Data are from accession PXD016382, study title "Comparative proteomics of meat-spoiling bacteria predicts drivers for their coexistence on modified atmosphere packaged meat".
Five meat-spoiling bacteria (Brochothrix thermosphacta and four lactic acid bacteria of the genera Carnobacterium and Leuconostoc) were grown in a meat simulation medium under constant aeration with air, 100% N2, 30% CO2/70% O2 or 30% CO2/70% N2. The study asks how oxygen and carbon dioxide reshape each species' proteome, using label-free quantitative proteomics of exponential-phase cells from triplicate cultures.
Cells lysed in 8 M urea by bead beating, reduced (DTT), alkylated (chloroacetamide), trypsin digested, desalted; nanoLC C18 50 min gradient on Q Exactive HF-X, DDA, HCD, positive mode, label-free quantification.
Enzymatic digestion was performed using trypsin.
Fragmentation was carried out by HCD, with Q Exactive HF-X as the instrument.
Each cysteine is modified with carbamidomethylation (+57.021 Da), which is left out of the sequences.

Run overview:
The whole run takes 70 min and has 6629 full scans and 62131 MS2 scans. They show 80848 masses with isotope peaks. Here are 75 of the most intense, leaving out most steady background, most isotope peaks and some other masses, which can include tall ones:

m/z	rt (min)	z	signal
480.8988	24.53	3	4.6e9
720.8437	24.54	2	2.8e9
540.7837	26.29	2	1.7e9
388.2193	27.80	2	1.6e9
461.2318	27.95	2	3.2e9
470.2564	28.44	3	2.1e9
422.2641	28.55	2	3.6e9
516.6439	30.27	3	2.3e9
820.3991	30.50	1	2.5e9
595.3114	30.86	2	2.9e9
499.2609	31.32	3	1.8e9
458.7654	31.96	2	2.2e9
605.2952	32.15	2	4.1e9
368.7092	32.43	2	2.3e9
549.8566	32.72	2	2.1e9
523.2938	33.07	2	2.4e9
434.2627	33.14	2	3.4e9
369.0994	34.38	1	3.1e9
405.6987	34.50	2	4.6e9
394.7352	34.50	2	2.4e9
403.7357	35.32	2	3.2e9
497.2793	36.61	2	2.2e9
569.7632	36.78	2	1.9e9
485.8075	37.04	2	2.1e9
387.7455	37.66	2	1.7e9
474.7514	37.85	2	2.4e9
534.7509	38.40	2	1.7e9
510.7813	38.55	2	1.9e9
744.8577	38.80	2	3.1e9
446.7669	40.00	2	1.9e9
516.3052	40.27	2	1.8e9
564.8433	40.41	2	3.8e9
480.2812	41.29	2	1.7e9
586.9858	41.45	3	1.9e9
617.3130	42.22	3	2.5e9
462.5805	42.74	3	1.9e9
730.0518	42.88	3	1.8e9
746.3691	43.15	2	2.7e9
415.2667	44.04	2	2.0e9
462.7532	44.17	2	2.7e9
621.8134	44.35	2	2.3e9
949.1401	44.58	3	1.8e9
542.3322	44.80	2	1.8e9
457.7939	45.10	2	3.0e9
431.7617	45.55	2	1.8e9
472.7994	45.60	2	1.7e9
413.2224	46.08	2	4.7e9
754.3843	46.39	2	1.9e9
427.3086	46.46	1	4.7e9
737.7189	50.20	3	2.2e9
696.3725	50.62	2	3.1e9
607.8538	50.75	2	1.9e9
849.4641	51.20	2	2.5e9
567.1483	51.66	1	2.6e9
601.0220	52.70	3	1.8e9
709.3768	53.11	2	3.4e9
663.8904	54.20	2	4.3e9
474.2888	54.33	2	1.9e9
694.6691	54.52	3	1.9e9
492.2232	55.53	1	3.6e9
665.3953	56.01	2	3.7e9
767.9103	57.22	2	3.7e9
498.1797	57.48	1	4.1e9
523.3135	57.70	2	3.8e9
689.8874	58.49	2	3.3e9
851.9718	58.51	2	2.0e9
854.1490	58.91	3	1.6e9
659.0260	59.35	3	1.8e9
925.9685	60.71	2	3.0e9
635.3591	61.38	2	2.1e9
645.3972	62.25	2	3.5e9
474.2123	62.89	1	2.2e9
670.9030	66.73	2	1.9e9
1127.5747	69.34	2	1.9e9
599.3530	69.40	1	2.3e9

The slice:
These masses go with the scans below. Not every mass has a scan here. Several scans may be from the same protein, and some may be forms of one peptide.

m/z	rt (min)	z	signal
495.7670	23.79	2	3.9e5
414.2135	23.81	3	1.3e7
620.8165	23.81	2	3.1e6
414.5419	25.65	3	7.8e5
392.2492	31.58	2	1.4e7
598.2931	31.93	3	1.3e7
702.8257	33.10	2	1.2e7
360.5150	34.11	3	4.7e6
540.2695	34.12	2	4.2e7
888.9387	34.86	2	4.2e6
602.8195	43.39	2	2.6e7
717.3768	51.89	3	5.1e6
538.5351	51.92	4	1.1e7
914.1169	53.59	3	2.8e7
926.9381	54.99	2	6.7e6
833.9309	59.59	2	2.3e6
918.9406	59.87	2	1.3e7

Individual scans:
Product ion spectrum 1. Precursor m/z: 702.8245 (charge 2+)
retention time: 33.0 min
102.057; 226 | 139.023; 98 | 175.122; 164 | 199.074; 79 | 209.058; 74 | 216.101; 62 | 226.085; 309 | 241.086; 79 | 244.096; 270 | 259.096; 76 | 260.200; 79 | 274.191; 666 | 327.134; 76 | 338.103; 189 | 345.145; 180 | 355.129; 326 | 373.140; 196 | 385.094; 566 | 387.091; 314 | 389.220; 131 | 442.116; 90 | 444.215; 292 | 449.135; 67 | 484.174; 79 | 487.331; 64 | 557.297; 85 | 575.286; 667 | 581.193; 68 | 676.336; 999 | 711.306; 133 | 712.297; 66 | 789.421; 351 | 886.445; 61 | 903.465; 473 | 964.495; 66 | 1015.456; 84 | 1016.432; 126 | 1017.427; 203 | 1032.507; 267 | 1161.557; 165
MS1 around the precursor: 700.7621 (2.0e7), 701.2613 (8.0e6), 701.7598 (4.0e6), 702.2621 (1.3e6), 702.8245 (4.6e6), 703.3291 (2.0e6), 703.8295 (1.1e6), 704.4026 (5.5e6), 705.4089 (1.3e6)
Top candidate: ENEENLTGEDVR - high, 99%
Protein: DNA gyrase subunit B (gyrB, A0AAW9K592)
Annotated peaks: a1 at 102.06 | y1 at 175.12 | a2 at 216.10 | b2-H2O at 226.09 | internal-EE-H2O at 241.09 | b2 at 244.10 | internal-EE at 259.10 | y2 at 274.19 | a3 at 345.15 | b3-H2O at 355.13 | b3 at 373.14 | y3 at 389.22 | b4-H2O at 484.17 | y5 at 575.29 | y6 at 676.34 | b6-H2O at 711.31 | y7 at 789.42 | y8-NH3 at 886.45 | y8 at 903.47 | b9 at 1016.43 | y9 at 1032.51 | y10 at 1161.56

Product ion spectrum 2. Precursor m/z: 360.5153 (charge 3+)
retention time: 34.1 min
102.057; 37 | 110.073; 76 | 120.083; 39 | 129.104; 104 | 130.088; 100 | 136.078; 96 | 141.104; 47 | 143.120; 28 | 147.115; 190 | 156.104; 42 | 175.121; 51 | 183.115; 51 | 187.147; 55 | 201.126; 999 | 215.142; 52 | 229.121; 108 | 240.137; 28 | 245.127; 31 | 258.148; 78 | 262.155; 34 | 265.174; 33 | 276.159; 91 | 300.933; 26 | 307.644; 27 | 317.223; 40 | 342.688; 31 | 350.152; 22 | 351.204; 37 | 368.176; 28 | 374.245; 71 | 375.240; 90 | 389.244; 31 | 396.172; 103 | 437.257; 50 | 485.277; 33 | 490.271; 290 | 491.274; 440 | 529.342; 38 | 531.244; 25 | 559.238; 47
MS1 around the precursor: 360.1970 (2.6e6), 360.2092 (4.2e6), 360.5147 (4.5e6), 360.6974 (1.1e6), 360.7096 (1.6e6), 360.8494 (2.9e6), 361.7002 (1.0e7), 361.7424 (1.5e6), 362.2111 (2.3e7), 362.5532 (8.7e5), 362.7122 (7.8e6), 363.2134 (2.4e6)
Top candidate: EFHYEGGIK - fairly high, 90%
Protein: DNA gyrase subunit B (gyrB, A0AAW9K592)
Annotated peaks: a1 at 102.06 | immonium H at 110.07 | immonium F at 120.08 | y1-NH3 at 130.09 | immonium Y at 136.08 | y1 at 147.12 | y3 at 317.22 | y4 at 374.25 | b3-H2O at 396.17 | y5-H2O at 485.28 | b4-H2O at 559.24

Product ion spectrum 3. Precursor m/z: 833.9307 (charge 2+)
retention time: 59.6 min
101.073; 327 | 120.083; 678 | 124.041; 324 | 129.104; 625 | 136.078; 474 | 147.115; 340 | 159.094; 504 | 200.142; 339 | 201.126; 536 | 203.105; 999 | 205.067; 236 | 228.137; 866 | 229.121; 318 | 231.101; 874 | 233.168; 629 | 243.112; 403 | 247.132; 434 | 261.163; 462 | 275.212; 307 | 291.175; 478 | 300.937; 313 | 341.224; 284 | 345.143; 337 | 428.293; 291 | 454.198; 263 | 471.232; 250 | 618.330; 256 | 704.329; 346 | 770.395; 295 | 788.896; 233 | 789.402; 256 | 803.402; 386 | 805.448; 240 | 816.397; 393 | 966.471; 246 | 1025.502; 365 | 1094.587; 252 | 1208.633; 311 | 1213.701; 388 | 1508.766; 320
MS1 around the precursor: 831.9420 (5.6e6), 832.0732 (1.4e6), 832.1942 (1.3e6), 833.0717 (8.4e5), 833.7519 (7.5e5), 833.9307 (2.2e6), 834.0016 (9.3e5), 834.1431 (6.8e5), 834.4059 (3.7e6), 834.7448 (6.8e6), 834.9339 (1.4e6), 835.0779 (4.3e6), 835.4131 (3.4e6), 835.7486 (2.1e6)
Top candidate: FIEENAVYVQNLDI - fairly high, 90%
Protein: DNA gyrase subunit B (gyrB, A0AAW9K592)
Annotated peaks: immonium Q at 101.07 | immonium F at 120.08 | immonium Y at 136.08 | y2-H2O at 229.12 | a2 at 233.17 | y2 at 247.13 | b2 at 261.16 | b6 at 704.33 | b7 at 803.40 | b8 at 966.47

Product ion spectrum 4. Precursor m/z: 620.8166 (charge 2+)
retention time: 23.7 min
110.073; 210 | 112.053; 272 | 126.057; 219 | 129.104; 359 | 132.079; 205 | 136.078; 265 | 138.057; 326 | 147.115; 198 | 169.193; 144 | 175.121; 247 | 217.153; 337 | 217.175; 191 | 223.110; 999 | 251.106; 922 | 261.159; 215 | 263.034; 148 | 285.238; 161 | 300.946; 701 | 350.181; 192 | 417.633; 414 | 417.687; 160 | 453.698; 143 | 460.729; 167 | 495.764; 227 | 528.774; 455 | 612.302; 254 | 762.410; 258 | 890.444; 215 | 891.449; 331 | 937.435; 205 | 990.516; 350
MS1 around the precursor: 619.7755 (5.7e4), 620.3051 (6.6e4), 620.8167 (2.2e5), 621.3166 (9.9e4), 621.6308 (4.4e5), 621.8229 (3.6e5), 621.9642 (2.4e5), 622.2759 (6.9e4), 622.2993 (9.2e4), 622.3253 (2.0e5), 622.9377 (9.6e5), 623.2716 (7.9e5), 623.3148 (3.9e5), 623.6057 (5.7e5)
Top candidate: SYVEHLNHNK - high, 99%
Protein: DNA gyrase subunit B (gyrB, A0AAW9K592)
Annotated peaks: immonium H at 110.07 | y1-H2O at 129.10 | immonium Y at 136.08 | y1 at 147.12 | a2 at 223.11 | b2 at 251.11 | y2 at 261.16 | b3 at 350.18 | y8^2+ at 495.76 | precursor-NH3^2+ at 612.30 | y6 at 762.41 | y7 at 891.45 | y8 at 990.52

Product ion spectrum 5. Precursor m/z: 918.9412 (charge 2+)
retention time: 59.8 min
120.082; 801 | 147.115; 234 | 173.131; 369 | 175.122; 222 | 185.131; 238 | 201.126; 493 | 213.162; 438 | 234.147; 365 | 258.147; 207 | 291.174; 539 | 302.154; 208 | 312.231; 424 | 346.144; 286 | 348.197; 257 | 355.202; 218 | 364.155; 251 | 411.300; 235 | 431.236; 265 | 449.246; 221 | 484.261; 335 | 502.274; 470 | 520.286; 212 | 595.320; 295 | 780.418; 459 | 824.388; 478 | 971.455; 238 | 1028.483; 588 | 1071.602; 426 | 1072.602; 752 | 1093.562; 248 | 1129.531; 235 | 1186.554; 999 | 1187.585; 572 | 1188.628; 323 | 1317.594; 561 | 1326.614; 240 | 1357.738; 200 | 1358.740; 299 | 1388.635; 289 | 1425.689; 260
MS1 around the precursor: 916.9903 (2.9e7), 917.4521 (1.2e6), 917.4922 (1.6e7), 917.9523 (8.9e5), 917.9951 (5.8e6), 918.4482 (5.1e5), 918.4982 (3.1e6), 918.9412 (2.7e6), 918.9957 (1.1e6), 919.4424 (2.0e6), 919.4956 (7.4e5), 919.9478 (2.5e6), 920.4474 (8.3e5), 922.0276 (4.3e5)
Top candidate: SLFTAMGTGFGGDFDVSK - high, 99%
Protein: DNA gyrase subunit B (gyrB, A0AAW9K592)
Annotated peaks: immonium F at 120.08 | y1 at 147.12 | a2 at 173.13 | b2 at 201.13 | y2 at 234.15 | b3 at 348.20 | b4-H2O at 431.24 | b4 at 449.25 | b5-H2O at 502.27 | b5 at 520.29 | y5 at 595.32 | y8 at 824.39 | y9 at 971.46 | y10 at 1028.48 | y11 at 1129.53 | y12 at 1186.55 | y13 at 1317.59 | y14 at 1388.64

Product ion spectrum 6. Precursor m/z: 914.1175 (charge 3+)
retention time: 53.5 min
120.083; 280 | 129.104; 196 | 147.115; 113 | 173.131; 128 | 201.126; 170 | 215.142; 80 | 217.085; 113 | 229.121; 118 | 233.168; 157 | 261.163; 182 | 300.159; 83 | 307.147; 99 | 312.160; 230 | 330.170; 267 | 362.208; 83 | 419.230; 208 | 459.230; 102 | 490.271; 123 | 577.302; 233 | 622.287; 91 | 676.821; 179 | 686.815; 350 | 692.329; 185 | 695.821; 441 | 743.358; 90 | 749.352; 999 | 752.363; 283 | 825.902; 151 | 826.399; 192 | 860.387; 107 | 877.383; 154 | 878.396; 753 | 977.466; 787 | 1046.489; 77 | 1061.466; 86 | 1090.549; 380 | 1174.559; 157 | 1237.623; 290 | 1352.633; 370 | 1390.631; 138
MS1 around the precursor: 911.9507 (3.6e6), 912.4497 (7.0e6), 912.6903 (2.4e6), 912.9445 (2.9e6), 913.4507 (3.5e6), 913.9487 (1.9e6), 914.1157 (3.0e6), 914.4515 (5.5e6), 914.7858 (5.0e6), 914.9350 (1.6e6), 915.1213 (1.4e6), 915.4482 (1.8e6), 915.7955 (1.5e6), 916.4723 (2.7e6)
Top candidate: LADCSSKDPSISEIFIVEGDSAGGSAK - high, 99%
Protein: DNA gyrase subunit B (gyrB, A0AAW9K592)
Annotated peaks: immonium F at 120.08 | y1-H2O at 129.10 | y1 at 147.12 | y2-NH3 at 201.13 | internal-SE at 217.09 | internal-VE at 229.12 | internal-IF-CO at 233.17 | internal-IF at 261.16 | b3 at 300.16 | internal-ISE-H2O at 312.16 | internal-ISE at 330.17 | y4 at 362.21 | y5 at 419.23 | y6 at 490.27 | y7 at 577.30 | b12-H2O^2+ at 622.29 | b13-H2O^2+ at 686.82 | y8 at 692.33 | b13^2+ at 695.82 | b14-H2O^2+ at 743.36 | y9 at 749.35 | b14^2+ at 752.36 | b15^2+ at 825.90 | b15^2+ 13C at 826.40 | y10-H2O at 860.39 | b8 at 877.38 | y10 at 878.40 | y11 at 977.47 | b10 at 1061.47 | y12 at 1090.55 | b11 at 1174.56 | y13 at 1237.62 | b13 at 1390.63

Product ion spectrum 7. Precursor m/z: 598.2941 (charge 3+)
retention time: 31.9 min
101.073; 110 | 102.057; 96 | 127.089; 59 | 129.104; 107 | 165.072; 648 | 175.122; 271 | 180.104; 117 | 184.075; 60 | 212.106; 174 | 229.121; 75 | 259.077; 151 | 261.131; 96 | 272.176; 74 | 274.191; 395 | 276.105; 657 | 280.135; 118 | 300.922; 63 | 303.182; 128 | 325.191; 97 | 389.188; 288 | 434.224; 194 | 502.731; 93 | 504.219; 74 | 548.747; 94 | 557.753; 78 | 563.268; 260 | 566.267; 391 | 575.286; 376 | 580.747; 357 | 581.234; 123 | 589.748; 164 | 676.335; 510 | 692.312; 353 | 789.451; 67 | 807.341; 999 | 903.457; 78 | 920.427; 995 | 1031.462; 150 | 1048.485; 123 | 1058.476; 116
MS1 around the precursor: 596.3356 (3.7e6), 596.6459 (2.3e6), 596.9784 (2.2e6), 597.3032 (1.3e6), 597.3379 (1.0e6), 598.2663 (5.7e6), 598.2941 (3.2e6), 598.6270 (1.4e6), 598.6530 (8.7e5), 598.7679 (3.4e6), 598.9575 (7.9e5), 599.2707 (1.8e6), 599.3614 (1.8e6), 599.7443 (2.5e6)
Against scan 1, the neutral mass is about 388.23 Da heavier. Recurring here: that scan's y1, y2, y5, y6 and y8.
Top candidate: LM[+15.9949]KENEENLTGEDVR - high, 99%
Protein: DNA gyrase subunit B (gyrB, A0AAW9K592)
Annotated peaks: immonium E at 102.06 | y1 at 175.12 | b2 at 261.13 | y2 at 274.19 | b8^2+ at 502.73 | y5 at 575.29 | y6 at 676.34 | y8 at 903.46
Likely also present: M[+15.9949]QLDEEMQR (2+), giving b2 at 276.11 | y2 at 303.18 | b3 at 389.19 | y3 at 434.22 | b4 at 504.22 | y4 at 563.27 | y5 at 692.31 | y6 at 807.34 | y7 at 920.43 | y8 at 1048.49

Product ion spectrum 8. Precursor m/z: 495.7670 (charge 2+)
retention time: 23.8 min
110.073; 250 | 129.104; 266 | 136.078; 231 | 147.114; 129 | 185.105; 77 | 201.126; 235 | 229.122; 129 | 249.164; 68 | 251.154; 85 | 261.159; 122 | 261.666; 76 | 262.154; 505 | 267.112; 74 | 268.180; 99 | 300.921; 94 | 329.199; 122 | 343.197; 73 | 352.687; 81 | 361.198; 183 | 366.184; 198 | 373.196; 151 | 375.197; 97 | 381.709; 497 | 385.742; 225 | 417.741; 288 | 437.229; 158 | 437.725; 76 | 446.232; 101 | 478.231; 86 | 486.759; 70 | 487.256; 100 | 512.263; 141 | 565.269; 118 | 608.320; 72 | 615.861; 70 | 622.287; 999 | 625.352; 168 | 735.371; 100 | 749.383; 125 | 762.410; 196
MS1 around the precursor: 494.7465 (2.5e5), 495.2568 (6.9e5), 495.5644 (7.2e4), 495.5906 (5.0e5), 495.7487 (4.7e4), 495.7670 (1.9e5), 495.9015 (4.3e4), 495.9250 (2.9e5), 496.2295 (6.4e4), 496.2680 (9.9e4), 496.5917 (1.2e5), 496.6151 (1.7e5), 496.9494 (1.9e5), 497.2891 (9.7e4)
Relative to scan 4, the neutral mass is about 250.10 Da lighter. The two peak together, so the shorter may have broken off the longer in the ion source. Recurring here: scan 4's y1, y2 and y6.
Top candidate: VEHLNHNK - high, 99%
Protein: DNA gyrase subunit B (gyrB, A0AAW9K592)
Annotated peaks: immonium H at 110.07 | y1-H2O at 129.10 | y1 at 147.11 | a2 at 201.13 | b2 at 229.12 | y2 at 261.16 | b3 at 366.18 | y6-NH3^2+ at 373.20 | y6^2+ at 381.71 | y7-H2O^2+ at 437.23 | y7^2+ at 446.23 | precursor-H2O^2+ at 486.76 | precursor-NH3^2+ at 487.26 | y4 at 512.26 | y5-NH3 at 608.32 | y5 at 625.35 | y6 at 762.41

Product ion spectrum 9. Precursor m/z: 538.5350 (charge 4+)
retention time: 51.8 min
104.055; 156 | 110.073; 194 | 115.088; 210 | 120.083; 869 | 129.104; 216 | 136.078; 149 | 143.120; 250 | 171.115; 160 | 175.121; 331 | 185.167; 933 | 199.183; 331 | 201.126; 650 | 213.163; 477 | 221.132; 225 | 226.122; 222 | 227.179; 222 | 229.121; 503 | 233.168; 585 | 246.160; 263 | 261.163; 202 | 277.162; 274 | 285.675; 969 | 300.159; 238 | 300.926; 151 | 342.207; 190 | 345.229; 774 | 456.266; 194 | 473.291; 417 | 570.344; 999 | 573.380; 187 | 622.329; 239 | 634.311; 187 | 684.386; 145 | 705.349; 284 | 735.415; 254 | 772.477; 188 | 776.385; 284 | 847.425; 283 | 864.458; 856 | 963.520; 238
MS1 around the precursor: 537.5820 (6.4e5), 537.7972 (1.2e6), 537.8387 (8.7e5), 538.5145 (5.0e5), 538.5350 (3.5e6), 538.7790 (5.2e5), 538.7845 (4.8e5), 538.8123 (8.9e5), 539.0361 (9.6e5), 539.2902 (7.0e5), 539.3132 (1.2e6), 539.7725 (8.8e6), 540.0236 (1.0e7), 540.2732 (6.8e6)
Top candidate: LFSAHFDKFLMENPQVAR as its M+1 isotope - fairly high, 90%
Protein: DNA gyrase subunit B (gyrB, A0AAW9K592)
Annotated peaks: immonium M at 104.06 | immonium H at 110.07 | immonium F at 120.08 | internal-VA-CO at 143.12 | internal-VA at 171.12 | y1 at 175.12 | internal-PQ at 226.12 | a2 at 233.17 | y2 at 246.16 | b2 at 261.16 | y5-NH3^2+ at 277.16 | y5^2+ at 285.68 | y3 at 345.23 | y4-NH3 at 456.27 | y4 at 473.29 | y5 at 570.34 | y6 at 684.39

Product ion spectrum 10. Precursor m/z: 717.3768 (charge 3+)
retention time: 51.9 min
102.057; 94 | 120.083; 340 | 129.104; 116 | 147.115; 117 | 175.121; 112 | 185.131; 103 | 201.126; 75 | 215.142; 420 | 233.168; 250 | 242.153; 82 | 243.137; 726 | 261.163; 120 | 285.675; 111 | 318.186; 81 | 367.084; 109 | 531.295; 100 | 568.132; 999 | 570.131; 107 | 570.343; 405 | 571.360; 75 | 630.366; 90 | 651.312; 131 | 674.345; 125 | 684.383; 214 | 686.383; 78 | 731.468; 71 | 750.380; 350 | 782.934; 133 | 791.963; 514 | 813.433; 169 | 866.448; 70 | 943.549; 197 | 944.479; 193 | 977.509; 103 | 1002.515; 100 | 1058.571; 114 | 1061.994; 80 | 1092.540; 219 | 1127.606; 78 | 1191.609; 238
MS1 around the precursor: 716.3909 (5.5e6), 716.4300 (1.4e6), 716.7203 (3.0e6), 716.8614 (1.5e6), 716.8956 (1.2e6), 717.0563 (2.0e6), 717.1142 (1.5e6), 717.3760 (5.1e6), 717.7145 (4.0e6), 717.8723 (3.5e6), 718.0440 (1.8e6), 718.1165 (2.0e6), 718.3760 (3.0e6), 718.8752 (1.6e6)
Top candidate: LFSAHFDKFLMENPQVAR - fairly high, 90%
Protein: DNA gyrase subunit B (gyrB, A0AAW9K592)
Annotated peaks: immonium E at 102.06 | immonium F at 120.08 | y1 at 175.12 | a2 at 233.17 | b2 at 261.16 | y5^2+ at 285.68 | y5 at 570.34 | y6 at 684.38 | y7 at 813.43 | y14^2+ at 866.45 | y8 at 944.48
Likely also present: IEVDNIVM[+15.9949]EEVK (2+), giving y1 at 147.12 | b2 at 243.14 | y5 at 651.31 | y6 at 750.38 | y8 at 977.51 | y9 at 1092.54 | y10 at 1191.61

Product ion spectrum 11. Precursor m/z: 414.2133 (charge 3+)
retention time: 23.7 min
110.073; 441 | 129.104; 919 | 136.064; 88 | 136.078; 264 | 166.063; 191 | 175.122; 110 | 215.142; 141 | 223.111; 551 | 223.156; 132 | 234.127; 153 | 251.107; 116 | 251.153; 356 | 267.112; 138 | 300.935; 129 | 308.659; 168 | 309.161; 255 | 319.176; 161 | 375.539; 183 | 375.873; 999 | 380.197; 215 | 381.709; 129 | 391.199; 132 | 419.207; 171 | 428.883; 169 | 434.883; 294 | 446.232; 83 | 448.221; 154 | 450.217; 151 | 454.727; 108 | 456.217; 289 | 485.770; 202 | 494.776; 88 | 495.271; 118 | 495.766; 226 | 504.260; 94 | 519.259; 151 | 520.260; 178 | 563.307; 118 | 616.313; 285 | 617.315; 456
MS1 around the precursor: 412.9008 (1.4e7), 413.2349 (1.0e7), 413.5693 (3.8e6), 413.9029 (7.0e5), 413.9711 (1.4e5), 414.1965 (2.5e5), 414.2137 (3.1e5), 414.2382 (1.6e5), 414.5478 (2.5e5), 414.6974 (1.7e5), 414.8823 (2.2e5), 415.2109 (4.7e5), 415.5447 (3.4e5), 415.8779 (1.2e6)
Top candidate: SYVEHLNHNK - fairly high, 90%
Protein: DNA gyrase subunit B (gyrB, A0AAW9K592)
Annotated peaks: immonium H at 110.07 | immonium Y at 136.08 | a2 at 223.11 | b2 at 251.11 | y6^2+ at 381.71 | y7^2+ at 446.23 | y8^2+ at 495.77

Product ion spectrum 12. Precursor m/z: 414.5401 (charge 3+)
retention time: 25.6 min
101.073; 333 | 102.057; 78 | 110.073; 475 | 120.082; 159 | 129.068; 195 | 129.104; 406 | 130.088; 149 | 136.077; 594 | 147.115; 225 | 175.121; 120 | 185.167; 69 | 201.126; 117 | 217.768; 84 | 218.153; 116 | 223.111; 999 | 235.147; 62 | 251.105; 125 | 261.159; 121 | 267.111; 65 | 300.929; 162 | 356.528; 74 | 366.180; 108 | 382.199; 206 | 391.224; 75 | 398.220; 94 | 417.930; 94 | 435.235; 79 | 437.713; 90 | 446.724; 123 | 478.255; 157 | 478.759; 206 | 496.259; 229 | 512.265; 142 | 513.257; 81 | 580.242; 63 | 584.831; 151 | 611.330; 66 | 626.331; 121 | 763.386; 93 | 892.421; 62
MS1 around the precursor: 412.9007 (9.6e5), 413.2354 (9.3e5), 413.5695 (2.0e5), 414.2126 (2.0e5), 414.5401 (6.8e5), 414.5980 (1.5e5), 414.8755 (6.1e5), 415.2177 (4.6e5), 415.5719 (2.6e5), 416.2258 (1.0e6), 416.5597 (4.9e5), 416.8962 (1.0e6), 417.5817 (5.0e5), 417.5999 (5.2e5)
Compared with scan 4, the neutral mass is about 0.98 Da heavier. Recurring here: that scan's b2, y1 and y2. Moved by the same mass, divided by the ion's charge: that scan's y6 to 763.39, y7 to 892.42, y8^2+ to 496.26.
Top candidate: SYVEHLN[+0.9840]HNK - fairly high, 90%
Protein: DNA gyrase subunit B (gyrB, A0AAW9K592)
Annotated peaks: immonium E at 102.06 | immonium H at 110.07 | y1-H2O at 129.10 | y1-NH3 at 130.09 | immonium Y at 136.08 | y1 at 147.12 | a2 at 223.11 | b2 at 251.11 | y2 at 261.16 | internal-EH at 267.11 | internal-VEH at 366.18 | y6^2+ at 382.20 | y3 at 398.22 | y7-H2O^2+ at 437.71 | y7^2+ at 446.72 | y8^2+ at 496.26 | y4 at 513.26 | y5 at 626.33 | y6 at 763.39 | y7 at 892.42

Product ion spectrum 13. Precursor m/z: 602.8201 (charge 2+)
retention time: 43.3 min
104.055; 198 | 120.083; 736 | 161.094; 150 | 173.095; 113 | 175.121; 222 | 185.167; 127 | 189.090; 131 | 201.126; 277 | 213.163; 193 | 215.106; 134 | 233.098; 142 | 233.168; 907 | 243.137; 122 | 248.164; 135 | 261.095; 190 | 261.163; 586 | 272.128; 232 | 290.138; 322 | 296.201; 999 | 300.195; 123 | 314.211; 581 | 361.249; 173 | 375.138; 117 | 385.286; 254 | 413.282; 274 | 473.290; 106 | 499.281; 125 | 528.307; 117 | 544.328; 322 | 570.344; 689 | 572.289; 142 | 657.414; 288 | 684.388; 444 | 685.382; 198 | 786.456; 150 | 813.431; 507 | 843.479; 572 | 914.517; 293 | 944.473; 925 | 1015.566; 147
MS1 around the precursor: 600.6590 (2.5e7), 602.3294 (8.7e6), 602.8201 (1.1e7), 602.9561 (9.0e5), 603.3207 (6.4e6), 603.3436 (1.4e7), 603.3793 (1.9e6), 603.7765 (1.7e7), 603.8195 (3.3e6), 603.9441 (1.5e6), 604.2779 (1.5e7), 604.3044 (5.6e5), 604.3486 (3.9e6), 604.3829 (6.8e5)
Against scan 10, the neutral mass is about 945.48 Da lighter. Recurring here: scan 10's y1, y5, y6, y7 and y8.
Top candidate: FLMENPQVAR - high, 99%
Protein: DNA gyrase subunit B (gyrB, A0AAW9K592)
Annotated peaks: immonium M at 104.06 | immonium F at 120.08 | y1 at 175.12 | internal-ME-CO at 233.10 | a2 at 233.17 | internal-ME at 261.10 | b2 at 261.16 | internal-MEN at 375.14 | y4 at 473.29 | y5 at 570.34 | y6 at 684.39 | y7 at 813.43 | y8 at 944.47
Likely also present: TSTAGEIANAIR (2+), giving b2 at 189.09 | b3 at 290.14 | y5 at 544.33 | y6 at 657.41 | y7 at 786.46 | y8 at 843.48 | y9 at 914.52 | y10 at 1015.57

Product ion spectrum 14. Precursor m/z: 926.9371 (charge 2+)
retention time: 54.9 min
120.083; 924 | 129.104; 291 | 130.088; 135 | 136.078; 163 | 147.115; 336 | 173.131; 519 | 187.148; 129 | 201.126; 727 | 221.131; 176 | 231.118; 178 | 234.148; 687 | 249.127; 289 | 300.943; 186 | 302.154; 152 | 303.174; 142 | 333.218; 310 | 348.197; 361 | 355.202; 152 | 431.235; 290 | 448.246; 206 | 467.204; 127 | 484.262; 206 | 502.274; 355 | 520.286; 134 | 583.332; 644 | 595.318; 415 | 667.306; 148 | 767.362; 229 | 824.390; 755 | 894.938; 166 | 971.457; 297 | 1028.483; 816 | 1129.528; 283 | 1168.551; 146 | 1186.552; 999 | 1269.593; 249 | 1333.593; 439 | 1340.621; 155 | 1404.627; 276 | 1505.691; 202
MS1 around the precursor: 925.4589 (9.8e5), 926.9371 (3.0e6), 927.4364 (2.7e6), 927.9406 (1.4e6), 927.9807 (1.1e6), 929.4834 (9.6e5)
Against scan 5, the neutral mass is about 15.99 Da heavier. Shared peaks include that scan's y1, y2, y5, y8, y9, y10, y11 and y12. Moved by the same mass: scan 5's y13 to 1333.59, y14 to 1404.63.
Top candidate: SLFTAM[+15.9949]GTGFGGDFDVSK - high, 99%
Protein: DNA gyrase subunit B (gyrB, A0AAW9K592)
Annotated peaks: immonium F at 120.08 | y1-H2O at 129.10 | y1-NH3 at 130.09 | y1 at 147.12 | a2 at 173.13 | b2 at 201.13 | internal-FT-CO at 221.13 | internal-FT-H2O at 231.12 | y2 at 234.15 | internal-FT at 249.13 | y3 at 333.22 | b3 at 348.20 | b4-H2O at 431.24 | y4 at 448.25 | internal-FTAM[+15.9949] at 467.20 | b5-H2O at 502.27 | b5 at 520.29 | y5 at 595.32 | y13^2+ at 667.31 | y7 at 767.36 | y8 at 824.39 | precursor-CH4SO^2+ at 894.94 | y9 at 971.46 | y10 at 1028.48 | y11 at 1129.53 | y12-H2O at 1168.55 | y12 at 1186.55 | y13-CH4SO at 1269.59 | y13 at 1333.59 | y14-CH4SO at 1340.62 | y14 at 1404.63

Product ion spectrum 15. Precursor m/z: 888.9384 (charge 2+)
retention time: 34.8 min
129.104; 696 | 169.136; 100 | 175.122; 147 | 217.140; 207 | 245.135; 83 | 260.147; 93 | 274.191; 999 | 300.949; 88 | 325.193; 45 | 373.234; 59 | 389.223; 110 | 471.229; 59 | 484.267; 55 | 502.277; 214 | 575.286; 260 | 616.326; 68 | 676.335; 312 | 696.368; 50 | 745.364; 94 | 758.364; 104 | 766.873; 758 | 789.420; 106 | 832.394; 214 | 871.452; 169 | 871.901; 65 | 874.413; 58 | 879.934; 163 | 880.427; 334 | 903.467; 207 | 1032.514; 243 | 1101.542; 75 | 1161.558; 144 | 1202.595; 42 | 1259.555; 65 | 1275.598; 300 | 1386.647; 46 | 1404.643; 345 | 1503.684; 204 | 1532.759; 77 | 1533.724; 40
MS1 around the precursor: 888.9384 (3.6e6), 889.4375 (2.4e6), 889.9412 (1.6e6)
Compared with scan 7, the neutral mass is about 16.00 Da lighter. The peaks in common include that scan's y1, y2, y5, y6 and y8. Moved by the same mass: that scan's b2 to 245.14.
Top candidate: LMKENEENLTGEDVR - high, 99%
Protein: DNA gyrase subunit B (gyrB, A0AAW9K592)
Annotated peaks: y1 at 175.12 | a2 at 217.14 | b2 at 245.14 | internal-MK at 260.15 | y2 at 274.19 | b3 at 373.23 | y3 at 389.22 | b4-H2O at 484.27 | b4 at 502.28 | y5 at 575.29 | b5 at 616.33 | y6 at 676.34 | b6 at 745.36 | y13-NH3^2+ at 758.36 | y13^2+ at 766.87 | y7 at 789.42 | y14^2+ at 832.39 | b7 at 874.41 | precursor-H2O^2+ at 879.93 | precursor-NH3^2+ at 880.43 | y8 at 903.47 | y9 at 1032.51 | b9 at 1101.54 | y10 at 1161.56 | b10 at 1202.60 | y11 at 1275.60 | y12-H2O at 1386.65 | y12 at 1404.64 | b13 at 1503.68

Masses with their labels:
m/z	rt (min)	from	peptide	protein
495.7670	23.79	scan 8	VEHLNHNK	gyrB
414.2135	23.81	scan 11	SYVEHLNHNK	gyrB
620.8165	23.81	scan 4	SYVEHLNHNK	gyrB
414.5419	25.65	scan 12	SYVEHLN[+0.9840]HNK	gyrB
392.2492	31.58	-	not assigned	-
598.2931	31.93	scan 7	LM[+15.9949]KENEENLTGEDVR	gyrB
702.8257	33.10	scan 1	ENEENLTGEDVR	gyrB
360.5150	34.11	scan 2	EFHYEGGIK	gyrB
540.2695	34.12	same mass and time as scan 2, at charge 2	EFHYEGGIK	gyrB
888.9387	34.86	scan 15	LMKENEENLTGEDVR	gyrB
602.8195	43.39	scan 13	FLMENPQVAR	gyrB
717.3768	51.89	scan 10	LFSAHFDKFLMENPQVAR	gyrB
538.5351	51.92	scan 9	LFSAHFDKFLMENPQVAR as its M+1 isotope	gyrB
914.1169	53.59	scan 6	LADCSSKDPSISEIFIVEGDSAGGSAK	gyrB
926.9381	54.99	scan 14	SLFTAM[+15.9949]GTGFGGDFDVSK	gyrB
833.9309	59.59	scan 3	FIEENAVYVQNLDI	gyrB
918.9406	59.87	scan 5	SLFTAMGTGFGGDFDVSK	gyrB

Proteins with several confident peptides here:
- Scans 1, 2, 3, 4, 5, 6, 7, 8, 9, 10, 11, 12, 13, 14 and 15: 10 peptides of DNA gyrase subunit B (gyrB, A0AAW9K592). These scans cover residues 226-244, 313-327, 363-380, 418-444, 480-497 and 632-645 of its 645 residues.